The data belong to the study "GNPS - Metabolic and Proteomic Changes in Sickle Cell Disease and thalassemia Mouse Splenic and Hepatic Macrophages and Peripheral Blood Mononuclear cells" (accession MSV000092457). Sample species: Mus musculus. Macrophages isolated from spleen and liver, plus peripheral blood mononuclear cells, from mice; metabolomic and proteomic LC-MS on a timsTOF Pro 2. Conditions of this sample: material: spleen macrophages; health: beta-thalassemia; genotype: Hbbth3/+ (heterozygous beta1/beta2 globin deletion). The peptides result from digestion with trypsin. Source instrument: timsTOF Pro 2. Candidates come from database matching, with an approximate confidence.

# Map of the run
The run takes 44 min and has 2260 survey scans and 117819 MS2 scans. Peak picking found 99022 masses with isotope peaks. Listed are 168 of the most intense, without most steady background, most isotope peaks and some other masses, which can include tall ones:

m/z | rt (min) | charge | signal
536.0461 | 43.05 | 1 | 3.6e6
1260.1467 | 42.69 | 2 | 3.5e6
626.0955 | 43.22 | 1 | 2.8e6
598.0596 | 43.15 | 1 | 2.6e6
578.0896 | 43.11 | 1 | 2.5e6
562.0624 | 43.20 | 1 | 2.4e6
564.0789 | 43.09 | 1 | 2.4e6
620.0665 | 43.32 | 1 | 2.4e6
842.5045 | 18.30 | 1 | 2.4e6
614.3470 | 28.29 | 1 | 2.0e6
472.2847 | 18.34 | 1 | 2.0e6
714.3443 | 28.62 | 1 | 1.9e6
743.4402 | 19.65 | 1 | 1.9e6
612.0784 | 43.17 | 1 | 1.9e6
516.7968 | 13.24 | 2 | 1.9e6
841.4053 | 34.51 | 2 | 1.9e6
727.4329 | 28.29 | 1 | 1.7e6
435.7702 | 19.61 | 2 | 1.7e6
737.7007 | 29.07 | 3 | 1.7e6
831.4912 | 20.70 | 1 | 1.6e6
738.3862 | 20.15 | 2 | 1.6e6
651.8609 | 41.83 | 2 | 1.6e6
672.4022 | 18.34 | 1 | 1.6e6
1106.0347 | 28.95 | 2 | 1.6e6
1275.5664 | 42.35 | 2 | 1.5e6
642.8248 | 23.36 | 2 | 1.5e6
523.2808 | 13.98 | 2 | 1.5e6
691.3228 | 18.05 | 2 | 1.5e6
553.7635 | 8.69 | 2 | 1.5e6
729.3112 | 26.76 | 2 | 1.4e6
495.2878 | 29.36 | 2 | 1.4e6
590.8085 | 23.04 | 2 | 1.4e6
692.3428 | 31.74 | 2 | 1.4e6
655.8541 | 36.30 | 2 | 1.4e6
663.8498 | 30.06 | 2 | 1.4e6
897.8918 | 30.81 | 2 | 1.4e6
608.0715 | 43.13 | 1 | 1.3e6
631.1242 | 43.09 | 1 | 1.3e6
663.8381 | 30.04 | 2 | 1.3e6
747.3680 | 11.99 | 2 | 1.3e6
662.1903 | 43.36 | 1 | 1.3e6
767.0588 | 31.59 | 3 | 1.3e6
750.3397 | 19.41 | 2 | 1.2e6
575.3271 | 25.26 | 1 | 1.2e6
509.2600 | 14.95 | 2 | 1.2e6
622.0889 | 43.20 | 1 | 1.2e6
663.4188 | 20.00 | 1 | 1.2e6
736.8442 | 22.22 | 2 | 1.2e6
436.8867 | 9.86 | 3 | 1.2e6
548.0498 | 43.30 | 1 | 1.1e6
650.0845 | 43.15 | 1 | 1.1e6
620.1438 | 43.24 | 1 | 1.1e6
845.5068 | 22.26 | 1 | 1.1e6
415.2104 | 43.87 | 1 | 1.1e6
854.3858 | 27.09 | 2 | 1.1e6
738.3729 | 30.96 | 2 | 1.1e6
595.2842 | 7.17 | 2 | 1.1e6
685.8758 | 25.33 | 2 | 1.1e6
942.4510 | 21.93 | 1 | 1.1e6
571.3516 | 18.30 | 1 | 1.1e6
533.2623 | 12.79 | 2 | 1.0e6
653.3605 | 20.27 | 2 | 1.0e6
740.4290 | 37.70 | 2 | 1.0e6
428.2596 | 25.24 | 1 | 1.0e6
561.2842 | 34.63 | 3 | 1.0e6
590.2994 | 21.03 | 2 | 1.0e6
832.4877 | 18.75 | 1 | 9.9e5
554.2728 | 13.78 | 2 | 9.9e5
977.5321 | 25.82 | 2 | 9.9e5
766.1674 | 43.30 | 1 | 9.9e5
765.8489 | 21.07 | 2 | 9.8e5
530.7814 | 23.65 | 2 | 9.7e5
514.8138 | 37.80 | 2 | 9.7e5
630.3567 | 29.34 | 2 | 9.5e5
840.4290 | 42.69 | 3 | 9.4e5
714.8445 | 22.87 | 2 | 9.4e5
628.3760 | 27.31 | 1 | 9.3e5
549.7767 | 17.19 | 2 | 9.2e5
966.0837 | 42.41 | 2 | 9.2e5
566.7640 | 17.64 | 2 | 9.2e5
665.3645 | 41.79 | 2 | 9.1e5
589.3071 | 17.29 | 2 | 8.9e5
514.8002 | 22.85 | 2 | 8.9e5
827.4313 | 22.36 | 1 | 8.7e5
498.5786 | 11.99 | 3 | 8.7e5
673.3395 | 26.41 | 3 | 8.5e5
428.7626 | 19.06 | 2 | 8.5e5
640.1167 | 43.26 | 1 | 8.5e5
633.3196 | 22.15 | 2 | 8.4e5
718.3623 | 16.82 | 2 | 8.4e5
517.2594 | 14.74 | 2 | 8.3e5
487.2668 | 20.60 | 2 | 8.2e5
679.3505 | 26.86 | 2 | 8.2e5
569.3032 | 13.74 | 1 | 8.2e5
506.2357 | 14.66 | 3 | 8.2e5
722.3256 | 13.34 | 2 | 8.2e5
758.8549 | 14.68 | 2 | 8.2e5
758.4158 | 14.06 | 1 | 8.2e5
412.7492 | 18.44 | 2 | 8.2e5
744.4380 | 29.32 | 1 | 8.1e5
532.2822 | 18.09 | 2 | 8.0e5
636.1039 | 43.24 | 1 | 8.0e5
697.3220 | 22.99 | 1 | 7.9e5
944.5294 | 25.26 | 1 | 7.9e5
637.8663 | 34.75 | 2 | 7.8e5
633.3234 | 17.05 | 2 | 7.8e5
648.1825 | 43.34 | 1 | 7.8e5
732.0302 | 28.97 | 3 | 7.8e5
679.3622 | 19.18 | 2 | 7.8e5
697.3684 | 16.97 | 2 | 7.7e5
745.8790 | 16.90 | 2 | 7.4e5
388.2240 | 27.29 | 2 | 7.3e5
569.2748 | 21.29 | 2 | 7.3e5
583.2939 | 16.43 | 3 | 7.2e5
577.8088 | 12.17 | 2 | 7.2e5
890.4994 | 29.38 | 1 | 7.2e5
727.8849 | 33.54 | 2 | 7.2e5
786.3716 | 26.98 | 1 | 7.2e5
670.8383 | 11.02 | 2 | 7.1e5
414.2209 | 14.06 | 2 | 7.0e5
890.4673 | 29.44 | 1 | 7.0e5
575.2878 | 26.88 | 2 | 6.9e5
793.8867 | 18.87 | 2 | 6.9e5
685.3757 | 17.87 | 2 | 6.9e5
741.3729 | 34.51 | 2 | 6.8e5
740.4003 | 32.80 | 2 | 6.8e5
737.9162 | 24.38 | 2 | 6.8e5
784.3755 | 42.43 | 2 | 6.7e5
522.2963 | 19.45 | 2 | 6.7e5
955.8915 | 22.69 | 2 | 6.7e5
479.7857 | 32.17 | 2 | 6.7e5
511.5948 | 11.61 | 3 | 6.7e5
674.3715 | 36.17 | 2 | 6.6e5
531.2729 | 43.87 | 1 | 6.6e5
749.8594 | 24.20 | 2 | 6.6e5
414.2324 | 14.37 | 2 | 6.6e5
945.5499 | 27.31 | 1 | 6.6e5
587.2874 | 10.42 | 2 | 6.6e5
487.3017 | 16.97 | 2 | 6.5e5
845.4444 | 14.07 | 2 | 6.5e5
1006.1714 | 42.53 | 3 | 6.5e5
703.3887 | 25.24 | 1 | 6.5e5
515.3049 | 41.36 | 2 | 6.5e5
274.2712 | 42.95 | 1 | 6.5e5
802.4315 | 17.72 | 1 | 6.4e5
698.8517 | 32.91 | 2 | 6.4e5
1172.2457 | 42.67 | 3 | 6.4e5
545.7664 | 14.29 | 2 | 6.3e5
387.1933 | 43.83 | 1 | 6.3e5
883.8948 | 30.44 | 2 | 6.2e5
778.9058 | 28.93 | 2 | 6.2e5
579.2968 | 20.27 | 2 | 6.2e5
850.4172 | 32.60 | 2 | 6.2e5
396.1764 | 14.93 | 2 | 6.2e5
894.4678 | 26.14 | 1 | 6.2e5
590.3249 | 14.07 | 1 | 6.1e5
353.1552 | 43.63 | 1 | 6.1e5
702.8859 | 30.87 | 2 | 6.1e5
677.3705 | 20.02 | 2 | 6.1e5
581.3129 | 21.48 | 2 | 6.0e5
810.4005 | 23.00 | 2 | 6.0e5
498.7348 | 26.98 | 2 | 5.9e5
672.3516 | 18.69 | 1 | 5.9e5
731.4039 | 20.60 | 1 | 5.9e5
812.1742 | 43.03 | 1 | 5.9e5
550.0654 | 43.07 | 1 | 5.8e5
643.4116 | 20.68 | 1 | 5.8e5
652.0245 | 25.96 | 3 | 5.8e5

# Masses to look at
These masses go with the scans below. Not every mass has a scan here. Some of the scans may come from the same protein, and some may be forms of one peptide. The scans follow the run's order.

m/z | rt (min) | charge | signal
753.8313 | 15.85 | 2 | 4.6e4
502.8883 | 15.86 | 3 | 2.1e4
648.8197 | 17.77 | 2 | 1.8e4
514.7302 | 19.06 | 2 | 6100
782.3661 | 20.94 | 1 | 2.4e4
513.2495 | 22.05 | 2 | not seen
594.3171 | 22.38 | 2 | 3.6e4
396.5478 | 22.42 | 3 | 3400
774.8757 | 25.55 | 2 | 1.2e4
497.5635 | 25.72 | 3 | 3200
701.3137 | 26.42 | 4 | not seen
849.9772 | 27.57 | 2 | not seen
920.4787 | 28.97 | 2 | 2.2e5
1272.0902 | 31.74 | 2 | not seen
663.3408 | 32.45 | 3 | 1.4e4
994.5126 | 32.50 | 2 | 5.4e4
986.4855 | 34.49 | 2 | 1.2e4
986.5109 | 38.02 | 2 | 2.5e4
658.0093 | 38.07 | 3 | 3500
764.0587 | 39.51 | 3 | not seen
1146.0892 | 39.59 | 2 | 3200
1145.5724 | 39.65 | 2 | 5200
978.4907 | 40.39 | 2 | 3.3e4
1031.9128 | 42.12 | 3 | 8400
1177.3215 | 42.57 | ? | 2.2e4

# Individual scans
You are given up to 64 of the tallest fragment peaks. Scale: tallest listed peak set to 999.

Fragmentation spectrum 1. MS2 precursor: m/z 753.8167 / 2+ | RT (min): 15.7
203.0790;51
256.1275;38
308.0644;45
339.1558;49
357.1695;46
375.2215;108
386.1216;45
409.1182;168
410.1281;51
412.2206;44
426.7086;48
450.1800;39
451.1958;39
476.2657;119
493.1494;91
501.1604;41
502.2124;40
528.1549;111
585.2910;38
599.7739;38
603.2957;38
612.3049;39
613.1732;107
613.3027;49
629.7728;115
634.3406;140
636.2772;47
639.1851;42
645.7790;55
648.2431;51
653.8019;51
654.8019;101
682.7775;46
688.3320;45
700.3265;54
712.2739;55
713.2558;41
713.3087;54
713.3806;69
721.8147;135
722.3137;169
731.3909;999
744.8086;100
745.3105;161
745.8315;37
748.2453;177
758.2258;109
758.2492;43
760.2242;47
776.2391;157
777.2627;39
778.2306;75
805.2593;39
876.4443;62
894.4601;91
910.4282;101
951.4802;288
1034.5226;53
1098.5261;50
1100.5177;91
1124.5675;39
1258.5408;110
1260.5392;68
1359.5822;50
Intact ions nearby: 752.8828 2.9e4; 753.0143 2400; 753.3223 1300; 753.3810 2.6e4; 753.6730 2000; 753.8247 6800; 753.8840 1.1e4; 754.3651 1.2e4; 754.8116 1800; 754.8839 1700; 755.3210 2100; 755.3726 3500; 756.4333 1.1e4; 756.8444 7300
Rank 1: M(ox)TC(cam)M(ox)GYPGTTLDK, probability 99%
Annotation: 256.1275 internal PGT; 375.2215 y3; 409.1182 b3; 476.2657 y4; 528.1549 internal C(cam)M(ox)GY; 613.1732 b5; 629.7728 y11(2+); 634.3406 y6; 713.3806 y7-H2O; 721.8147 p-CH4SO(2+); 722.3137 p-CH4SO(2+) iso1; 731.3909 y7; 744.8086 p-H2O(2+); 745.3105 p-NH3(2+); 748.2453 a6; 758.2258 b6-H2O; 776.2391 b6; 876.4443 y8-H2O; 894.4601 y8; 951.4802 y9; 1098.5261 y10; 1258.5408 y11; 1359.5822 y12

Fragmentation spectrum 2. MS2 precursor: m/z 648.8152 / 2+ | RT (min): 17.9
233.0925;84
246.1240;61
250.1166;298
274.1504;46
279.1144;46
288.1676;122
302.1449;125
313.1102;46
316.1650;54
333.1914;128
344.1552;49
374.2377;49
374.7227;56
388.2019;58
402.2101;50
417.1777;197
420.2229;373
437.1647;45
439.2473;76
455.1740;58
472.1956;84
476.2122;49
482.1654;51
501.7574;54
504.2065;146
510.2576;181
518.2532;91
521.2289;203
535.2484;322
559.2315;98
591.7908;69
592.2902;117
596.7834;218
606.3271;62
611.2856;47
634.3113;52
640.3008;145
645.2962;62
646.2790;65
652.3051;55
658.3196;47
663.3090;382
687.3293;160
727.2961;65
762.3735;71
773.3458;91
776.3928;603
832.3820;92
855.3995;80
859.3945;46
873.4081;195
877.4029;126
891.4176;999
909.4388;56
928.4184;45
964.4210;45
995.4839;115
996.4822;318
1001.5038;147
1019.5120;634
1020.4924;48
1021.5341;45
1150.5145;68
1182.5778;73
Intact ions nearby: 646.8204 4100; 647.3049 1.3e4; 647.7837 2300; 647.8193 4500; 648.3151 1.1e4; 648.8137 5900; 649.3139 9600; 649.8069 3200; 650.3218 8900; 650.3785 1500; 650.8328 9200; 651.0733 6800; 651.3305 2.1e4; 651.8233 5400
Rank 1: NYKDIQDSWK, probability 99%
Annotation: 250.1166 a2; 316.1650 y2-NH3; 333.1914 y2; 388.2019 b3-H2O; 402.2101 y3-H2O; 420.2229 y3; 504.2065 b4-NH3; 510.2576 y8(2+); 521.2289 b4; 535.2484 y4; 591.7908 y9(2+); 634.3113 b5; 640.3008 p-NH3(2+); 645.2962 y5-H2O; 646.2790 y5-NH3; 663.3090 y5; 762.3735 b6; 776.3928 y6; 859.3945 b7-H2O; 873.4081 y7-H2O; 877.4029 b7; 891.4176 y7; 964.4210 b8; 1001.5038 y8-H2O; 1019.5120 y8; 1150.5145 b9; 1182.5778 y9

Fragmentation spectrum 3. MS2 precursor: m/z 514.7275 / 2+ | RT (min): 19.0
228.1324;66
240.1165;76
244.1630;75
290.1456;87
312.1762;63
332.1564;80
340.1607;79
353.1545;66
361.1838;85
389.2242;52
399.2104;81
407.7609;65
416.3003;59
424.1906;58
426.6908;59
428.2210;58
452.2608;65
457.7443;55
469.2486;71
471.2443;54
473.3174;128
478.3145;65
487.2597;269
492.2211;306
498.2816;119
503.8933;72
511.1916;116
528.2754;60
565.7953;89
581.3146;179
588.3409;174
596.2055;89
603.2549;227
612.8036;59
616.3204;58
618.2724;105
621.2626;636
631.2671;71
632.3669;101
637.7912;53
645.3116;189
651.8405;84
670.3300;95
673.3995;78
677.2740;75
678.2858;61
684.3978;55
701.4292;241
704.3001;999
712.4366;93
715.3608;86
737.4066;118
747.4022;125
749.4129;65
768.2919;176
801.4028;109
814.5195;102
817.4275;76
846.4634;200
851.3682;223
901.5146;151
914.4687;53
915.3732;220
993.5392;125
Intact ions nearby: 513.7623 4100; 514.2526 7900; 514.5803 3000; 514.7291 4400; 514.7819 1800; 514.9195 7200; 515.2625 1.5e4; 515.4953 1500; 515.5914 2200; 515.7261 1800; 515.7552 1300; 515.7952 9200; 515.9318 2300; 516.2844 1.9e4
Rank 1: LFM(ox)EMADR, probability 99%
Annotation: 290.1456 y2; 361.1838 y3; 492.2211 y4; 603.2549 y5-H2O; 621.2626 y5; 704.3001 y6-CH4SO; 768.2919 y6; 851.3682 y7-CH4SO; 915.3732 y7

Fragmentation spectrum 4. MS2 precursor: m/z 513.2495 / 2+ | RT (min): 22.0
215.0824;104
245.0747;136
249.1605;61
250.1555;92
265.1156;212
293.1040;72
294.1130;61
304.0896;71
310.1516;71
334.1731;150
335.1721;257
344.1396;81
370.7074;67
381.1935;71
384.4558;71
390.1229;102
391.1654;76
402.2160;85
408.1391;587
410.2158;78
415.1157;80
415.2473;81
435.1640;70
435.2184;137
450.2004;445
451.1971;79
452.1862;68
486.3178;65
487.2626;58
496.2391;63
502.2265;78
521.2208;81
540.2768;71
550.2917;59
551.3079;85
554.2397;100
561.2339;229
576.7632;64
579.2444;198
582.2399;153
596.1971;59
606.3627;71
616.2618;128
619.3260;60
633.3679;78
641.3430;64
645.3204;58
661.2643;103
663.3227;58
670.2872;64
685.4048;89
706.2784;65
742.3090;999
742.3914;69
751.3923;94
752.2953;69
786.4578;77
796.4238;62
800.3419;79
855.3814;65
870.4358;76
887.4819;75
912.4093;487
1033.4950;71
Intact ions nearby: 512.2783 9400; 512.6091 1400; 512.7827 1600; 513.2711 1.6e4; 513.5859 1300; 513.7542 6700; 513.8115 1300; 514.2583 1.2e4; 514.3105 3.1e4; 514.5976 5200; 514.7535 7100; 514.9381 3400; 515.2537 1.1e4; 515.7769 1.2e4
Rank 1: LGIYEDMGK, probability 99%
Annotation: 334.1731 internal GIY; 335.1721 y3; 408.1391 internal YED; 450.2004 y4; 521.2208 internal IYED; 561.2339 y5-H2O; 579.2444 y5; 742.3090 y6; 855.3814 y7; 912.4093 y8

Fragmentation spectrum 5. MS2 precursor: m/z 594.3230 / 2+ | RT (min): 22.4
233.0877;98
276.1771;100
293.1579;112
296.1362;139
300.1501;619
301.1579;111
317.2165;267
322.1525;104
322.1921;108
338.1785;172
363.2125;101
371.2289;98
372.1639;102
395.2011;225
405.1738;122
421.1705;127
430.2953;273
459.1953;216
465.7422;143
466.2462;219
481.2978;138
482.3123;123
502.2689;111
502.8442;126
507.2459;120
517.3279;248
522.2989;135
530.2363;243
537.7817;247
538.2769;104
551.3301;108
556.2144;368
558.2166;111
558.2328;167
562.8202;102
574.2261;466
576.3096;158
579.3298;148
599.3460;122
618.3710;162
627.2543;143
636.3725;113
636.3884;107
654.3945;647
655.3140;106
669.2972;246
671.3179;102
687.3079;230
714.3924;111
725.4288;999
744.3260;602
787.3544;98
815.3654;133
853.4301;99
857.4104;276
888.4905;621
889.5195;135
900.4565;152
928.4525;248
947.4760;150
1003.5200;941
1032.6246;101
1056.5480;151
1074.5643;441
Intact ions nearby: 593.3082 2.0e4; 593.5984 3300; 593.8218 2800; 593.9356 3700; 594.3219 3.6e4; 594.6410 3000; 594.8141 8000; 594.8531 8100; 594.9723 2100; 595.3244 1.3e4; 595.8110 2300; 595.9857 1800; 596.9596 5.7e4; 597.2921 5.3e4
Rank 1: LADYAHSLGLK, probability 99%
Annotation: 296.1362 internal AHS; 300.1501 b3; 317.2165 y3; 363.2125 y7(2+); 371.2289 internal SLGL; 372.1639 internal YAH; 395.2011 internal HSLG; 421.1705 internal ADYA; 430.2953 y4; 459.1953 internal YAHS; 502.2689 y9(2+); 517.3279 y5; 537.7817 y10(2+); 636.3884 y6-H2O; 654.3945 y6; 671.3179 b6; 725.4288 y7; 853.4301 b8-H2O; 888.4905 y8; 900.4565 a9; 928.4525 b9; 1003.5200 y9; 1056.5480 y10-H2O; 1074.5643 y10

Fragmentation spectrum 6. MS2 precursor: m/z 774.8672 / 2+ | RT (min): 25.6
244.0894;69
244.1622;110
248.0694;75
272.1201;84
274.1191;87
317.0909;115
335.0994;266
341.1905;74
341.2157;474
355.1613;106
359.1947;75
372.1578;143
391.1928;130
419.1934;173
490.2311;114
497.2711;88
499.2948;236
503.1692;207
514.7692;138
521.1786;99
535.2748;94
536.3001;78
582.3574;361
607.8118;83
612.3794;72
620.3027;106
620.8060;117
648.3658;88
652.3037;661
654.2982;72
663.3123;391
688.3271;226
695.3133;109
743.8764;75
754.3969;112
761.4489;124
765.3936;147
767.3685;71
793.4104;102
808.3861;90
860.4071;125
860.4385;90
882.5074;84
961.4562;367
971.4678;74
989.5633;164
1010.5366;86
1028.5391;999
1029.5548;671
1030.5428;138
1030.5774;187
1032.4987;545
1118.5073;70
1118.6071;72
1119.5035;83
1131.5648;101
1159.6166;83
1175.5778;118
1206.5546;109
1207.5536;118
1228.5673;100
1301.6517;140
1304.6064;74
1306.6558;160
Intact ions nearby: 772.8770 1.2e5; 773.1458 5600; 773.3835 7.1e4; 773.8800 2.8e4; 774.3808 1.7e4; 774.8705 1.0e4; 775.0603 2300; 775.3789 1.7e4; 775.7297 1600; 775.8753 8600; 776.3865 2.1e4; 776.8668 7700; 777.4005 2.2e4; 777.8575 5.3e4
Rank 1: SC(cam)SWPAYEGGLPPK, probability 75%
Annotation: 244.0894 internal EGG; 244.1622 y2; 248.0694 b2; 317.0909 b3-H2O; 335.0994 b3; 341.2157 y3; 503.1692 b4-H2O; 514.7692 y10(2+); 521.1786 b4; 607.8118 y11(2+); 860.4385 y8; 1010.5366 y10-H2O; 1028.5391 y10; 1301.6517 y12

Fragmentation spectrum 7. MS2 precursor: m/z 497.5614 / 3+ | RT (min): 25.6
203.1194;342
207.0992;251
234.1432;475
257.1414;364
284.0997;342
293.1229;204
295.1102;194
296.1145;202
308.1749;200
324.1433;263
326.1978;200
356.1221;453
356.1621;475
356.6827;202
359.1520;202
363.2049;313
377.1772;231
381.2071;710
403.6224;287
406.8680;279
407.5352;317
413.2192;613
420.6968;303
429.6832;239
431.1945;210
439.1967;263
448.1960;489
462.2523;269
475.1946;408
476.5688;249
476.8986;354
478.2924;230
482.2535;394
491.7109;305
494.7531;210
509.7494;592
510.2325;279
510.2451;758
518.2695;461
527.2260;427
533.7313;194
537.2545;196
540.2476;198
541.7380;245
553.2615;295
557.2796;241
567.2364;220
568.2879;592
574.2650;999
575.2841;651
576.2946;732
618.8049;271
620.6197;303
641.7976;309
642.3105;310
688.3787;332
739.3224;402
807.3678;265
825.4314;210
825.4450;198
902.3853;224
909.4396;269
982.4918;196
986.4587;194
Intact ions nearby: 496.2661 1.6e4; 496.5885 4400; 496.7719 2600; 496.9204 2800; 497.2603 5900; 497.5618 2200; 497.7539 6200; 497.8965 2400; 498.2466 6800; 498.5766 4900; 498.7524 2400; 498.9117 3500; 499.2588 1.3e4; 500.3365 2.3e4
Rank 1: (pyro)-QPM(ox)FYHLGHFSK, probability 99%
Annotation: 234.1432 y2; 356.1221 b3; 363.2049 y3-H2O; 381.2071 y3; 413.2192 y7(2+); 439.1967 b4-CH4SO; 448.1960 internal FYH; 494.7531 y8(2+); 518.2695 y4; 557.2796 y5-H2O; 568.2879 y9(2+); 575.2841 y5; 641.7976 y10(2+); 688.3787 y6; 825.4314 y7

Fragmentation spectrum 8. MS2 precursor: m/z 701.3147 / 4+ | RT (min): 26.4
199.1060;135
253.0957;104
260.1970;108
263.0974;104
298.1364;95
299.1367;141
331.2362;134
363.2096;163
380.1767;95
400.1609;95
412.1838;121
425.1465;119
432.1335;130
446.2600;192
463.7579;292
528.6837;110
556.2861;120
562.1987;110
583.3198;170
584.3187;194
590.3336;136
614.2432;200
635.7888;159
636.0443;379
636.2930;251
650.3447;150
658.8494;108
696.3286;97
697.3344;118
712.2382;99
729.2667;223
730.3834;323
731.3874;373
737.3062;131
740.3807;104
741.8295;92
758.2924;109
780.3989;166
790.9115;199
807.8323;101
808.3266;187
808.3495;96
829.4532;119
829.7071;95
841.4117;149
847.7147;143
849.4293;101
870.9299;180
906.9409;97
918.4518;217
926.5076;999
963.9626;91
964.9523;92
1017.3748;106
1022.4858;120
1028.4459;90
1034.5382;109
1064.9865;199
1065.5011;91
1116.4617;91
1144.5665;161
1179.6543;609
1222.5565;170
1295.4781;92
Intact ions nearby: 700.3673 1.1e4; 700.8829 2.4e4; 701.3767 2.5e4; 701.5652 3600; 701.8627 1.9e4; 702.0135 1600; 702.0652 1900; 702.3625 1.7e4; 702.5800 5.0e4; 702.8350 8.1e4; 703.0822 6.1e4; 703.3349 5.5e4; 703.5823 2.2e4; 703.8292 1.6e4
Rank 1: FDPEANSDDAC(cam)TYHPGVPVFHDALK, probability 99%
Annotation: 260.1970 y2; 331.2362 y3; 400.1609 internal FHD; 412.1838 internal PEAN; 425.1465 internal C(cam)TY; 432.1335 internal NSDD; 446.2600 y4; 463.7579 y8(2+); 583.3198 y5; 590.3336 y11(2+); 614.2432 internal PEANSD; 635.7888 y23(4+); 636.0443 y23(4+) iso1; 636.2930 y23(4+) iso2; 650.3447 y12-NH3(2+); 658.8494 y12(2+); 730.3834 y6; 731.3874 y13-H2O(2+); 740.3807 y13(2+); 790.9115 y14(2+); 829.4532 y7; 870.9299 y15(2+); 926.5076 y8; 963.9626 y17(2+); 1064.9865 y19(2+); 1179.6543 y11

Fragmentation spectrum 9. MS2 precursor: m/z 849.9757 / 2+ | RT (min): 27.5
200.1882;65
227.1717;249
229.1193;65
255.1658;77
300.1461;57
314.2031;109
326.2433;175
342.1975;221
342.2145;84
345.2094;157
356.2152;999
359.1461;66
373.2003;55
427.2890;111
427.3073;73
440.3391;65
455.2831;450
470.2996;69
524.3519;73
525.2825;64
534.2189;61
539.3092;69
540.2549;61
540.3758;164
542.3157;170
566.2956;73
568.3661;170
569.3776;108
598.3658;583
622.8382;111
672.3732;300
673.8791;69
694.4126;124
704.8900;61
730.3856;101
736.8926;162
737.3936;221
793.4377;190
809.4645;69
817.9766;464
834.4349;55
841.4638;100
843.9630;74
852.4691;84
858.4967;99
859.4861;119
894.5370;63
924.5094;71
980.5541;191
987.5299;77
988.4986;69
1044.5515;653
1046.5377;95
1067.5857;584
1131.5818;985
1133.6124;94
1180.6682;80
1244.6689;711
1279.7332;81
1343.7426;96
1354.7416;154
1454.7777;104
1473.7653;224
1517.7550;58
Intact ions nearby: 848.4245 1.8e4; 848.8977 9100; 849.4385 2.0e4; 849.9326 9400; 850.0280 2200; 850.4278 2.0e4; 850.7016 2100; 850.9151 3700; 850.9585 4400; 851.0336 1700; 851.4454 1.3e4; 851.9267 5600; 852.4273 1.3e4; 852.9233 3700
Rank 1: LLEVLSGEM(ox)LPRPTK, probability 99%
Annotation: 227.1717 b2; 229.1193 internal EV; 345.2094 y3; 356.2152 b3; 427.2890 a4; 455.2831 b4; 540.3758 a5; 566.2956 y10(2+); 568.3661 b5; 598.3658 y5; 622.8382 y11(2+); 672.3732 y12(2+); 694.4126 b7-H2O; 704.8900 y13-CH4SO(2+); 736.8926 y13(2+); 737.3936 y13(2+) iso1; 793.4377 y14(2+); 817.9766 p-CH4SO(2+); 841.4638 b8; 858.4967 y7; 924.5094 b9-CH4SO; 980.5541 y9-CH4SO; 987.5299 y8; 988.4986 b9; 1044.5515 y9; 1067.5857 y10-CH4SO; 1131.5818 y10; 1180.6682 y11-CH4SO; 1244.6689 y11; 1279.7332 y12-CH4SO; 1343.7426 y12; 1354.7416 b12; 1454.7777 y13-H2O

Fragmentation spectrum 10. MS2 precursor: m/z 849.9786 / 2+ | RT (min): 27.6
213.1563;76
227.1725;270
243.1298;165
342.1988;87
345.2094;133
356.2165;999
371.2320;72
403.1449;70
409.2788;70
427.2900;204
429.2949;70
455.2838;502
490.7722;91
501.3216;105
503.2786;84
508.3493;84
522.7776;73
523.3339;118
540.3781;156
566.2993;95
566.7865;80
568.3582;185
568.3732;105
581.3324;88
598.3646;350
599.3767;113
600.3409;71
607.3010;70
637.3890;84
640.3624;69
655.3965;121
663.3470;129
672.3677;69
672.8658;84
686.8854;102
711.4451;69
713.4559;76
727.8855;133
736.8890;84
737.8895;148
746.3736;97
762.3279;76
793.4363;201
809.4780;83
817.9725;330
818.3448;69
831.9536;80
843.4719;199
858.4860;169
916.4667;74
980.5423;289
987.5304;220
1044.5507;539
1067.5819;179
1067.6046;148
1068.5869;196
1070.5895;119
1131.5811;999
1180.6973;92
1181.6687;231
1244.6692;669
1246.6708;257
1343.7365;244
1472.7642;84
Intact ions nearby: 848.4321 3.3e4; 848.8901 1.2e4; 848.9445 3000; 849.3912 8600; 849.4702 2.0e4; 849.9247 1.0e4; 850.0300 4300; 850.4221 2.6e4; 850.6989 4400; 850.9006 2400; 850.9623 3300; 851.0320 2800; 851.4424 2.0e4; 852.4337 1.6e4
The same precursor as scan 9 and at about the same time. The peaks in common include that scan's y9, y10, y10(2+), y11, y12, y12(2+), y13(2+) and y14(2+).
Rank 1: LLEVLSGEM(ox)LPRPTK, probability 99%
Annotation: 227.1725 b2; 342.1988 internal LEV; 345.2094 y3; 356.2165 b3; 427.2900 a4; 455.2838 b4; 501.3216 y4; 522.7776 y9(2+); 540.3781 a5; 566.2993 y10(2+); 568.3732 b5; 581.3324 y5-NH3; 598.3646 y5; 637.3890 b6-H2O; 655.3965 b6; 672.3677 y12(2+); 672.8658 y12(2+) iso1; 711.4451 y6; 727.8855 y13-H2O(2+); 736.8890 y13(2+); 793.4363 y14(2+); 817.9725 p-CH4SO(2+); 858.4860 y7; 987.5304 y8; 1044.5507 y9; 1067.5819 y10-CH4SO; 1068.5869 y10-CH4SO iso1; 1131.5811 y10; 1244.6692 y11; 1343.7365 y12; 1472.7642 y13

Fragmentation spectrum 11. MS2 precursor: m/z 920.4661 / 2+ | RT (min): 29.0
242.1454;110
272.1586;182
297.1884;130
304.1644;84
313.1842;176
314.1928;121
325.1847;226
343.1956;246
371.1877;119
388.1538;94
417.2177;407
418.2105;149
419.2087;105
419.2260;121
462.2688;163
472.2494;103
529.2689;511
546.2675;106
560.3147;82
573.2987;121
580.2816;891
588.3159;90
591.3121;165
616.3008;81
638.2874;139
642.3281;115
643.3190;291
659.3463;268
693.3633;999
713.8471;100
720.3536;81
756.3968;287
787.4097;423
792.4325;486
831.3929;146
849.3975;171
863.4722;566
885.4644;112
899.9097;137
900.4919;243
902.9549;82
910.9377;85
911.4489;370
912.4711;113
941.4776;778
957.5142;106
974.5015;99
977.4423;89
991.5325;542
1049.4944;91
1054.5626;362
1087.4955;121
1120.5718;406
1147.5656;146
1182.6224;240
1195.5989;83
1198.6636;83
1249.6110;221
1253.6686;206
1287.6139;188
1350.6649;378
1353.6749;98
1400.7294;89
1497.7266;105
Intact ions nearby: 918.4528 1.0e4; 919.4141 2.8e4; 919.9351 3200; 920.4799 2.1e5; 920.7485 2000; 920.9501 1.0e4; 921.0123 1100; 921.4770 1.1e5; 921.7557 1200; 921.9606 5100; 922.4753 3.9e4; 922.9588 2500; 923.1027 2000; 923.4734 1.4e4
Rank 1: LASAFTEEQAVLYNQR, probability 99%
Annotation: 272.1586 b3; 325.1847 b4-H2O; 343.1956 b4; 417.2177 y3; 472.2494 b5-H2O; 573.2987 b6-H2O; 580.2816 y4; 591.3121 b6; 616.3008 y10-H2O(2+); 693.3633 y5; 720.3536 b7; 792.4325 y6; 831.3929 b8-H2O; 849.3975 b8; 863.4722 y7; 911.4489 p-H2O(2+); 974.5015 y8-NH3; 977.4423 b9; 991.5325 y8; 1120.5718 y9; 1147.5656 b11; 1249.6110 y10; 1350.6649 y11; 1497.7266 y12
Another precursor seems to contribute: IQAQFAQLGQLNPQER [z=2] - 313.1842 b3; 529.2689 y4; 588.3159 b5; 659.3463 b6; 756.3968 y6; 787.4097 b7; 900.4919 b8; 941.4776 y8; 957.5142 b9; 1054.5626 y9; 1182.6224 y10; 1400.7294 y12

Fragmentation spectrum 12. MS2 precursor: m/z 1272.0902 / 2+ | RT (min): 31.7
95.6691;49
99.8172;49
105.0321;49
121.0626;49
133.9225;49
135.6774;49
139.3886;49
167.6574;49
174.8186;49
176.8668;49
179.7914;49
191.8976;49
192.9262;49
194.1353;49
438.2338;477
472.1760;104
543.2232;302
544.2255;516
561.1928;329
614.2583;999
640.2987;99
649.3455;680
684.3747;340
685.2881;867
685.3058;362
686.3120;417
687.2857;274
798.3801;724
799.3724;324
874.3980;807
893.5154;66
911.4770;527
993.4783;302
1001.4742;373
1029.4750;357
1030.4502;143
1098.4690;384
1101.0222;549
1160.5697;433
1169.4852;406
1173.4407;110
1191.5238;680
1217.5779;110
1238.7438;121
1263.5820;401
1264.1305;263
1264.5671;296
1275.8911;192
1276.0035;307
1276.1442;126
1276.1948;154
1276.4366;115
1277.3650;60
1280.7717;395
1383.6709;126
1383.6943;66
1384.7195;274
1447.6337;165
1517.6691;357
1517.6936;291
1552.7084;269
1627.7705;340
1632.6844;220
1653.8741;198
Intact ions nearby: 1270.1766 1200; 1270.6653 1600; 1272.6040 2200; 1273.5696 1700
Rank 1: C(cam)SLQ(-nh3)AAAILDANDSHQTDTSSQVK, probability 35%
Annotation: 543.2232 b5; 614.2583 b6; 649.3455 y6; 685.3058 b7; 798.3801 b8; 911.4770 b9; 993.4783 y9; 1217.5779 y11; 1263.5820 p-NH3(2+); 1517.6936 y14; 1632.6844 y15

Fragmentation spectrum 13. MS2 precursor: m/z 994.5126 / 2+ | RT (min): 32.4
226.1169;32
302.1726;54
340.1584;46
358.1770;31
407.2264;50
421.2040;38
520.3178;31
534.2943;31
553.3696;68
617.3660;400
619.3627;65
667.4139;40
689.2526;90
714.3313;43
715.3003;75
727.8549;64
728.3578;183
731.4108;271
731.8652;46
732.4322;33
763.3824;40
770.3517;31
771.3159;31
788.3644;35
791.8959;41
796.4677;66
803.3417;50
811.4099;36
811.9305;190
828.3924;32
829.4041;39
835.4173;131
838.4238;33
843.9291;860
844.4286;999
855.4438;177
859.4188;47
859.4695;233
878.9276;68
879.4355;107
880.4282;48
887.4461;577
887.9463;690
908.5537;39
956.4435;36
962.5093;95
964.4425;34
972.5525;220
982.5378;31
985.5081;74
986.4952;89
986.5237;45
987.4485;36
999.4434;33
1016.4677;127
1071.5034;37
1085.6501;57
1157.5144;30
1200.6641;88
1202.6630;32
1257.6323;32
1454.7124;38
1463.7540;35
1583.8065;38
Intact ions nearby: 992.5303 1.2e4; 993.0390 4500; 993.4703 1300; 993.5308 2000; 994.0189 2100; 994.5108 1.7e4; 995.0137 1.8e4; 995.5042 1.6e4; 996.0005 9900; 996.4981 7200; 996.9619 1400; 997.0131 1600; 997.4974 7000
Rank 1: TISPQNM(ox)DILQNPLM(ox)IK, probability 99%
Annotation: 226.1169 internal PQ; 302.1726 b3; 340.1584 internal PQN; 358.1770 internal PLM(ox); 407.2264 y3; 520.3178 y4; 553.3696 y5-CH4SO; 617.3660 y5; 667.4139 y6-CH4SO; 731.4108 y6; 770.3517 b7-H2O; 788.3644 b7; 811.9305 y14-CH4SO(2+); 835.4173 y14-NH3(2+); 843.9291 y14(2+); 844.4286 y14(2+) iso1; 855.4438 y15-CH4SO(2+); 859.4695 y7; 878.9276 y15-NH3(2+); 879.4355 y15-NH3(2+) iso1; 887.4461 y15(2+); 887.9463 y15(2+) iso1; 908.5537 y8-CH4SO; 962.5093 p-CH4SO(2+); 972.5525 y8; 985.5081 p-H2O(2+); 999.4434 b9-NH3; 1016.4677 b9; 1085.6501 y9; 1200.6641 y10; 1257.6323 b11

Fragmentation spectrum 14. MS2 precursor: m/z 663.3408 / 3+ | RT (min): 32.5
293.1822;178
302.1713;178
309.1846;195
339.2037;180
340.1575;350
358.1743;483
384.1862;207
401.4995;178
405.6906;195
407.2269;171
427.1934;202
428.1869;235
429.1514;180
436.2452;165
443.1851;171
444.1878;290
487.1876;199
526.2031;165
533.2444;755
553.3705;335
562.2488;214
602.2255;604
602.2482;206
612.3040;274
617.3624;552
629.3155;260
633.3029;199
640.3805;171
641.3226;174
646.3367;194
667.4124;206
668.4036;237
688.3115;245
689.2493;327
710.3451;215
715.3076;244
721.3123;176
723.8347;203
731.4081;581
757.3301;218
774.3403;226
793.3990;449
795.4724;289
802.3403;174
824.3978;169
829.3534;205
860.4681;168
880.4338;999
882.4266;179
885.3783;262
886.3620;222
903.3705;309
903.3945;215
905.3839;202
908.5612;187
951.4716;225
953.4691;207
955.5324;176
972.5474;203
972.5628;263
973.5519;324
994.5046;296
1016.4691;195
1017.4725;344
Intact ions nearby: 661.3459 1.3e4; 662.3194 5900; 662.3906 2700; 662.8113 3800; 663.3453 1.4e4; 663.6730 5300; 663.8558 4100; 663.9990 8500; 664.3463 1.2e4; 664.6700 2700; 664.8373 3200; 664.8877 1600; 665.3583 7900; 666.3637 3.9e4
Same neutral mass as scan 13, in a different charge state and at about the same time. Recurring here: scan 13's b3, b9, y3, y5, y6 and y8.
Rank 1: TISPQNM(ox)DILQNPLM(ox)IK, probability 90%
Annotation: 302.1713 b3; 309.1846 y5(2+); 407.2269 y3; 553.3705 y5-CH4SO; 617.3624 y5; 641.3226 b6; 667.4124 y6-CH4SO; 731.4081 y6; 795.4724 y7-CH4SO; 885.3783 b8-H2O; 886.3620 b8-NH3; 903.3945 b8; 955.5324 y8-NH3; 972.5474 y8; 994.5046 p(2+); 1016.4691 b9

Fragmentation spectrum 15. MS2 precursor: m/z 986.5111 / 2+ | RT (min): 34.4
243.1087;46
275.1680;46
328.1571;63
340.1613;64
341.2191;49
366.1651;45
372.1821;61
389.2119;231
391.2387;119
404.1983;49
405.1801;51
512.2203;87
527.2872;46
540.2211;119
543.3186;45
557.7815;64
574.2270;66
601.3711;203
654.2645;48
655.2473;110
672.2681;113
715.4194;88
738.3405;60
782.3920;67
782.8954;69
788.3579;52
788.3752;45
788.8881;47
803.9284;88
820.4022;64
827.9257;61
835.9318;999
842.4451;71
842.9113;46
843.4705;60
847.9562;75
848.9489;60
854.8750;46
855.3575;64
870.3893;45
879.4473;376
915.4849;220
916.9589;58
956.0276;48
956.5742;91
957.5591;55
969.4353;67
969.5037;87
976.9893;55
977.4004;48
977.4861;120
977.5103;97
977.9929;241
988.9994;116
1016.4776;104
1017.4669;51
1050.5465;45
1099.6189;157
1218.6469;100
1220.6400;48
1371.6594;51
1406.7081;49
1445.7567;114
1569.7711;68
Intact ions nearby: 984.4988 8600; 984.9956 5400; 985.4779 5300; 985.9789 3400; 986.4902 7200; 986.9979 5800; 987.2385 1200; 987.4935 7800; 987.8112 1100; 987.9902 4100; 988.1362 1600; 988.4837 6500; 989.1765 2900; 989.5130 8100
Relative to scan 14, the neutral mass is about 15.99 Da lighter. Recurring here: scan 14's b9. Moved by the same mass: scan 14's y3 to 391.2387, y5 to 601.3711, y6 to 715.4194, y8 to 956.5742.
Rank 1: TISPQNM(ox)DILQNPLMIK, probability 99%
Annotation: 243.1087 internal QN; 340.1613 internal PQN; 391.2387 y3; 527.2872 b5; 601.3711 y5; 715.4194 y6; 788.3579 b7; 835.9318 y14(2+); 843.4705 y7; 879.4473 y15(2+); 956.5742 y8; 977.5103 p-H2O(2+); 977.9929 p-NH3(2+); 1016.4776 b9; 1371.6594 b12; 1445.7567 y12

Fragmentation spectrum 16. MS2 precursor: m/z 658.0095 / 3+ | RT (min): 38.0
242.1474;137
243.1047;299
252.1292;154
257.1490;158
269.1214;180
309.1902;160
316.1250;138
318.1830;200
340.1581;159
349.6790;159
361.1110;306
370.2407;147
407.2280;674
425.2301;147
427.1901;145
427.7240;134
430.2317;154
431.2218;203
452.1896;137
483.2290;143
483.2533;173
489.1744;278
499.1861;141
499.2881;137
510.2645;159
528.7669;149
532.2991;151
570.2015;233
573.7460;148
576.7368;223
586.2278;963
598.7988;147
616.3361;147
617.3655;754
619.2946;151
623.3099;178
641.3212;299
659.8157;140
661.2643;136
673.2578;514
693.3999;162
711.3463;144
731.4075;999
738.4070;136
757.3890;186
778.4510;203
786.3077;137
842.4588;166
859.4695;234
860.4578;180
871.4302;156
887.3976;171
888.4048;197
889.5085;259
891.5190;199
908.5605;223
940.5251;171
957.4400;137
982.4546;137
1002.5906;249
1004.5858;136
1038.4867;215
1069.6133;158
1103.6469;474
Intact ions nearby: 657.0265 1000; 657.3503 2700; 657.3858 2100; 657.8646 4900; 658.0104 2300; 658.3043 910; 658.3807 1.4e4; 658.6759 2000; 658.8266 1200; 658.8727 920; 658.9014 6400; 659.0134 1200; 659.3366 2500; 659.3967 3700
Compared with scan 14, this peptide measures about 15.99 Da lighter. Recurring here: that scan's b6, y3, y5, y5(2+) and y6. Moved by the same mass: that scan's b8 to 887.3976.
Rank 1: TISPQNMDILQNPLM(ox)IK, probability 90%
Annotation: 309.1902 y5(2+); 340.1581 internal PQN; 407.2280 y3; 427.1901 internal SPQN; 430.2317 y7(2+); 489.1744 internal QNMD; 510.2645 b5-NH3; 586.2278 internal PQNMD; 617.3655 y5; 623.3099 b6-H2O; 641.3212 b6; 731.4075 y6; 842.4588 y7-NH3; 859.4695 y7; 887.3976 b8; 982.4546 b9-H2O

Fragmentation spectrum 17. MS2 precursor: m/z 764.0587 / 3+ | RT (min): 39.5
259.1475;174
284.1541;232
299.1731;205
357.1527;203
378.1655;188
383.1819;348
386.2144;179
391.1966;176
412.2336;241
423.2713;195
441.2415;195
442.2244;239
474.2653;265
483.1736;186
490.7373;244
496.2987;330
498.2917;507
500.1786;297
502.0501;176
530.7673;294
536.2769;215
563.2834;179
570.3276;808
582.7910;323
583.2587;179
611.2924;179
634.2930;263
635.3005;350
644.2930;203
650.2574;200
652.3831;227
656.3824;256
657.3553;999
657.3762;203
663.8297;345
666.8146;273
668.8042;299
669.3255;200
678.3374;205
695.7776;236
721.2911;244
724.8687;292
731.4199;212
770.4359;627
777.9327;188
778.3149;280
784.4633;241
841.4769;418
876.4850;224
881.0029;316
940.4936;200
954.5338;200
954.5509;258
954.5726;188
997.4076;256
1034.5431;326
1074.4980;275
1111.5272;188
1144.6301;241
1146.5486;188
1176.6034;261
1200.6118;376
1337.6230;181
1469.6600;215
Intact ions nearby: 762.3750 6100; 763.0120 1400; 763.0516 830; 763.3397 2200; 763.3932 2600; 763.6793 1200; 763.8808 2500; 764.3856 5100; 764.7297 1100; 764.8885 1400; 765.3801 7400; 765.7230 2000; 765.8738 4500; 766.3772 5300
Rank 1: GFGGAM(ox)TDATALNILALSPPTQK, probability 60%
Annotation: 299.1731 internal ALN; 412.2336 y8-H2O(2+); 570.3276 y5; 657.3553 y6; 770.4359 y7; 841.4769 y8; 954.5726 y9; 1034.5431 y21-H2O(2+)

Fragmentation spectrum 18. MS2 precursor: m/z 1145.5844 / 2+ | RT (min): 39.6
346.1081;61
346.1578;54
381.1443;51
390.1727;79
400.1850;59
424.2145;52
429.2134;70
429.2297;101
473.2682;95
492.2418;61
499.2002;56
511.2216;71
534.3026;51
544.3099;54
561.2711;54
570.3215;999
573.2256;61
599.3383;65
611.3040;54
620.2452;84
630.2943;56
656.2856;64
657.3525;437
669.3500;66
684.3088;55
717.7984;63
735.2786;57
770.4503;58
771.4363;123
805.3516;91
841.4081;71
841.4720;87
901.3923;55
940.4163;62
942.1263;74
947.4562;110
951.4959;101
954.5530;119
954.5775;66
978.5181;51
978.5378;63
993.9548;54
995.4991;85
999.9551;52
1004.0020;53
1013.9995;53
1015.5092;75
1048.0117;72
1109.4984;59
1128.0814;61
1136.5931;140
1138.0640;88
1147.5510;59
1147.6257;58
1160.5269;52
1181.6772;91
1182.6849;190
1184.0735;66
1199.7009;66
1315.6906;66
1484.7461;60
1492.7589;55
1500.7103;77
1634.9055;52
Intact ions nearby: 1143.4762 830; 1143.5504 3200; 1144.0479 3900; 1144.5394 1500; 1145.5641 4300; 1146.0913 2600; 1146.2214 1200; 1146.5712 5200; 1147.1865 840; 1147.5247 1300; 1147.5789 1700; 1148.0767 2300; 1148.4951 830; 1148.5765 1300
Rank 1: GFGGAM(ox)TDATALNILALSPPTQK, probability 90%
Annotation: 390.1727 b5; 424.2145 internal PPTQ; 473.2682 y4; 570.3215 y5; 620.2452 b7-H2O; 657.3525 y6; 735.2786 b8-H2O; 841.4720 y8; 954.5530 y9; 1109.4984 b12; 1136.5931 p-H2O(2+); 1181.6772 y11; 1634.9055 y16-H2O

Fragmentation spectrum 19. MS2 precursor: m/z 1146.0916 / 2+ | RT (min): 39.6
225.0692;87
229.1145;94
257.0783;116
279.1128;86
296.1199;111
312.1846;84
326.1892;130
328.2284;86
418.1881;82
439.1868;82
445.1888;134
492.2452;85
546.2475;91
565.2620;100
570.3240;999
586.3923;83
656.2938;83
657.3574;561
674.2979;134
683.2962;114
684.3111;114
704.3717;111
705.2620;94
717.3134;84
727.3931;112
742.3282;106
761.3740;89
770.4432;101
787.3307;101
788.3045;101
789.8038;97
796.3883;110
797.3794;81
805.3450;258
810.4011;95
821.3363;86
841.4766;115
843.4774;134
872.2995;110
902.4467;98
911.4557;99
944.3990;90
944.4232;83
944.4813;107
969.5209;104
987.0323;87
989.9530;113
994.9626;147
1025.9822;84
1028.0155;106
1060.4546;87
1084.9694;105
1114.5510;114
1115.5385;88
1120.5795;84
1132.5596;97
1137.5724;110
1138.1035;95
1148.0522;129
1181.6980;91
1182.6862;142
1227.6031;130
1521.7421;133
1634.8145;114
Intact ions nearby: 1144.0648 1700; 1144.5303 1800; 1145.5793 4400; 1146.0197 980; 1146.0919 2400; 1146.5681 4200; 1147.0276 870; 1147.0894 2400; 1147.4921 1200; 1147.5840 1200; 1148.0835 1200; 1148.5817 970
Rank 1: GFGGAM(ox)TDATALNILALSPPTQK selected as M+1, probability 30% or GFGGAM(ox)TDATALN(deam)ILALSPPTQK, probability 25%
The extra dalton could be deamidation or an isotope peak.
Annotation, assuming the first: 570.3240 y5; 657.3574 y6; 770.4432 y7; 841.4766 y8; 1181.6980 y11

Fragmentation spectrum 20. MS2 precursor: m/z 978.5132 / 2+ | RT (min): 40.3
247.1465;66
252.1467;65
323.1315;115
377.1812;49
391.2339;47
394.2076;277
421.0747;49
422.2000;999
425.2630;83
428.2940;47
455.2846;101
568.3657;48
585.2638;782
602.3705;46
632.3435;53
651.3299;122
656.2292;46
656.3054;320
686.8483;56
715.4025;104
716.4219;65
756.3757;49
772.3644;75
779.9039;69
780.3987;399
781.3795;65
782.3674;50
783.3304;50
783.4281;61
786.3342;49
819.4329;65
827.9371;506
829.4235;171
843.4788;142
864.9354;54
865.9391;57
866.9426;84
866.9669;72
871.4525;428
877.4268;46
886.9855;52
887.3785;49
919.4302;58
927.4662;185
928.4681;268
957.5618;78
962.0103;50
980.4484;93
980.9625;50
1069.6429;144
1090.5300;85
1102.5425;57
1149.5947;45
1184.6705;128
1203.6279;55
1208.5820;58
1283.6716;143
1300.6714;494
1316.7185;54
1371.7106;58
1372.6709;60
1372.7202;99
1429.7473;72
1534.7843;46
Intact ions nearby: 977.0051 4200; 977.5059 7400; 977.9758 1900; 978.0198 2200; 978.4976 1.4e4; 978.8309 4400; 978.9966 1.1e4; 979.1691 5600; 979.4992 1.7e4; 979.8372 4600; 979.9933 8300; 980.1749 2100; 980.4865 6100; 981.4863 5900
Against scan 15, this peptide measures about 16.00 Da lighter. Recurring here: that scan's y3 and y7. Moved by the same mass, divided by the ion's charge: that scan's b7 to 772.3644, y12 to 1429.7473, y14(2+) to 827.9371, y15(2+) to 871.4525.
Rank 1: TISPQNMDILQNPLMIK, probability 90%
Annotation: 391.2339 y3; 772.3644 b7; 827.9371 y14(2+); 843.4788 y7; 871.4525 y15(2+); 1069.6429 y9; 1184.6705 y10; 1429.7473 y12

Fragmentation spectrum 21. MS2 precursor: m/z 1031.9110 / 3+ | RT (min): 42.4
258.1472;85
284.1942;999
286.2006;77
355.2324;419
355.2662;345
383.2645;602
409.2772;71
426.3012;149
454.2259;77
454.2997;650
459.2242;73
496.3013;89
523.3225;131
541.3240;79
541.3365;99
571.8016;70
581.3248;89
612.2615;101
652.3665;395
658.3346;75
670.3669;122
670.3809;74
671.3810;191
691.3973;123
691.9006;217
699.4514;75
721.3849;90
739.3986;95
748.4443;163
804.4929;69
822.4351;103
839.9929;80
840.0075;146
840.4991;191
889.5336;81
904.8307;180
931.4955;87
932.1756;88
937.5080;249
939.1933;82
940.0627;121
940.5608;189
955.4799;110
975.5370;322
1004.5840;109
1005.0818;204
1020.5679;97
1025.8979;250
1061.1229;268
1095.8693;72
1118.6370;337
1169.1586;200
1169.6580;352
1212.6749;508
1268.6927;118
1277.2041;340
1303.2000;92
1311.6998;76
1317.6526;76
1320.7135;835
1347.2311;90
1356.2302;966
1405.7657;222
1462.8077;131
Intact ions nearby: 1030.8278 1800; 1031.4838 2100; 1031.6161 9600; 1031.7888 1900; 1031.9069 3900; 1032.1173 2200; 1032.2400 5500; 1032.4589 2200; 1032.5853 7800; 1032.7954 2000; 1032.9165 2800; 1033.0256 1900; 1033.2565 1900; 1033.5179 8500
Rank 1: VALVASESTDLETVALLRPDGSAVVVVLNR, probability 99%
Annotation: 258.1472 internal VAS; 284.1942 b3; 355.2324 internal ALVA; 383.2645 b4; 454.2997 b5; 523.3225 b6-H2O; 541.3365 b6; 652.3665 b7-H2O; 670.3809 b7; 691.3973 y13(2+); 699.4514 y6; 739.3986 b8-H2O; 804.4929 y15(2+); 840.0075 y16(2+); 889.5336 y17(2+); 937.5080 y27(3+); 940.0627 y18(2+); 940.5608 y18(2+) iso1; 955.4799 b10-H2O; 1004.5840 y19(2+); 1005.0818 y19(2+) iso1; 1025.8979 p-H2O(3+); 1061.1229 y20(2+); 1118.6370 y21(2+); 1169.1586 y22(2+); 1169.6580 y22(2+) iso1; 1212.6749 y23(2+); 1268.6927 y24-NH3(2+); 1277.2041 y24(2+); 1311.6998 y25-H2O(2+); 1320.7135 y25(2+); 1347.2311 y26-H2O(2+); 1356.2302 y26(2+); 1405.7657 y27(2+)

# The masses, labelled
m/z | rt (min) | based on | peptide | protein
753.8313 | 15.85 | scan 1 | M(ox)TC(cam)M(ox)GYPGTTLDK | Naga
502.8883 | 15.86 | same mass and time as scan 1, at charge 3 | M(ox)TC(cam)M(ox)GYPGTTLDK | Naga
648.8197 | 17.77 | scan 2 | NYKDIQDSWK | Naga
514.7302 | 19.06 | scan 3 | LFM(ox)EMADR | Naga
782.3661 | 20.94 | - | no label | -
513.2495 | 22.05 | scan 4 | LGIYEDMGK | Naga
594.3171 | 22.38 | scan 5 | LADYAHSLGLK | Naga
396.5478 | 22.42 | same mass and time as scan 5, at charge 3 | LADYAHSLGLK | Naga
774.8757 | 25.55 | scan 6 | SC(cam)SWPAYEGGLPPK (uncertain) | Naga, if the peptide is right
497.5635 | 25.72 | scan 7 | (pyro)-QPM(ox)FYHLGHFSK | Gba1
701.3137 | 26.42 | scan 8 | FDPEANSDDAC(cam)TYHPGVPVFHDALK | Chordc1
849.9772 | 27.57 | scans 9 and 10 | LLEVLSGEM(ox)LPRPTK | Sptb
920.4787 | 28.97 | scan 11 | LASAFTEEQAVLYNQR | Srp68
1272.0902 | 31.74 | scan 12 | C(cam)SLQ(-nh3)AAAILDANDSHQTDTSSQVK (only a guess) | Srp68, if the peptide is right
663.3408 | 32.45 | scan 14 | TISPQNM(ox)DILQNPLM(ox)IK | Naga
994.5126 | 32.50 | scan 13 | TISPQNM(ox)DILQNPLM(ox)IK | Naga
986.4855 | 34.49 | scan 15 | TISPQNM(ox)DILQNPLMIK | Naga
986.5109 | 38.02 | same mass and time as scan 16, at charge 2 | TISPQNMDILQNPLM(ox)IK | Naga
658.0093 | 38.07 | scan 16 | TISPQNMDILQNPLM(ox)IK | Naga
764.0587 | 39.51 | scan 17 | GFGGAM(ox)TDATALNILALSPPTQK (uncertain) | Gba1, if the peptide is right
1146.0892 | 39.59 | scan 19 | GFGGAM(ox)TDATALNILALSPPTQK selected as M+1 (only a guess) | Gba1, if the peptide is right
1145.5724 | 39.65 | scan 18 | GFGGAM(ox)TDATALNILALSPPTQK | Gba1
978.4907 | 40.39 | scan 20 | TISPQNMDILQNPLMIK | Naga
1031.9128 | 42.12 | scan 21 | VALVASESTDLETVALLRPDGSAVVVVLNR | Gba1
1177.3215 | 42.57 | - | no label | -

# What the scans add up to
- Scans 1, 2, 3, 4, 5, 13, 14, 15, 16 and 20: 6 peptides of Alpha-N-acetylgalactosaminidase (Naga, Q9QWR8). These scans cover residues 54-61, 105-137, 214-223 and 288-304 of its 415 residues. Scan 6 may belong here too.
- Scans 7, 18 and 21: 3 peptides of Lysosomal acid glucosylceramidase (Gba1, P17439). These scans cover residues 99-121, 432-443 and 452-481 of its 515 residues. Scans 17 and 19 may belong here too.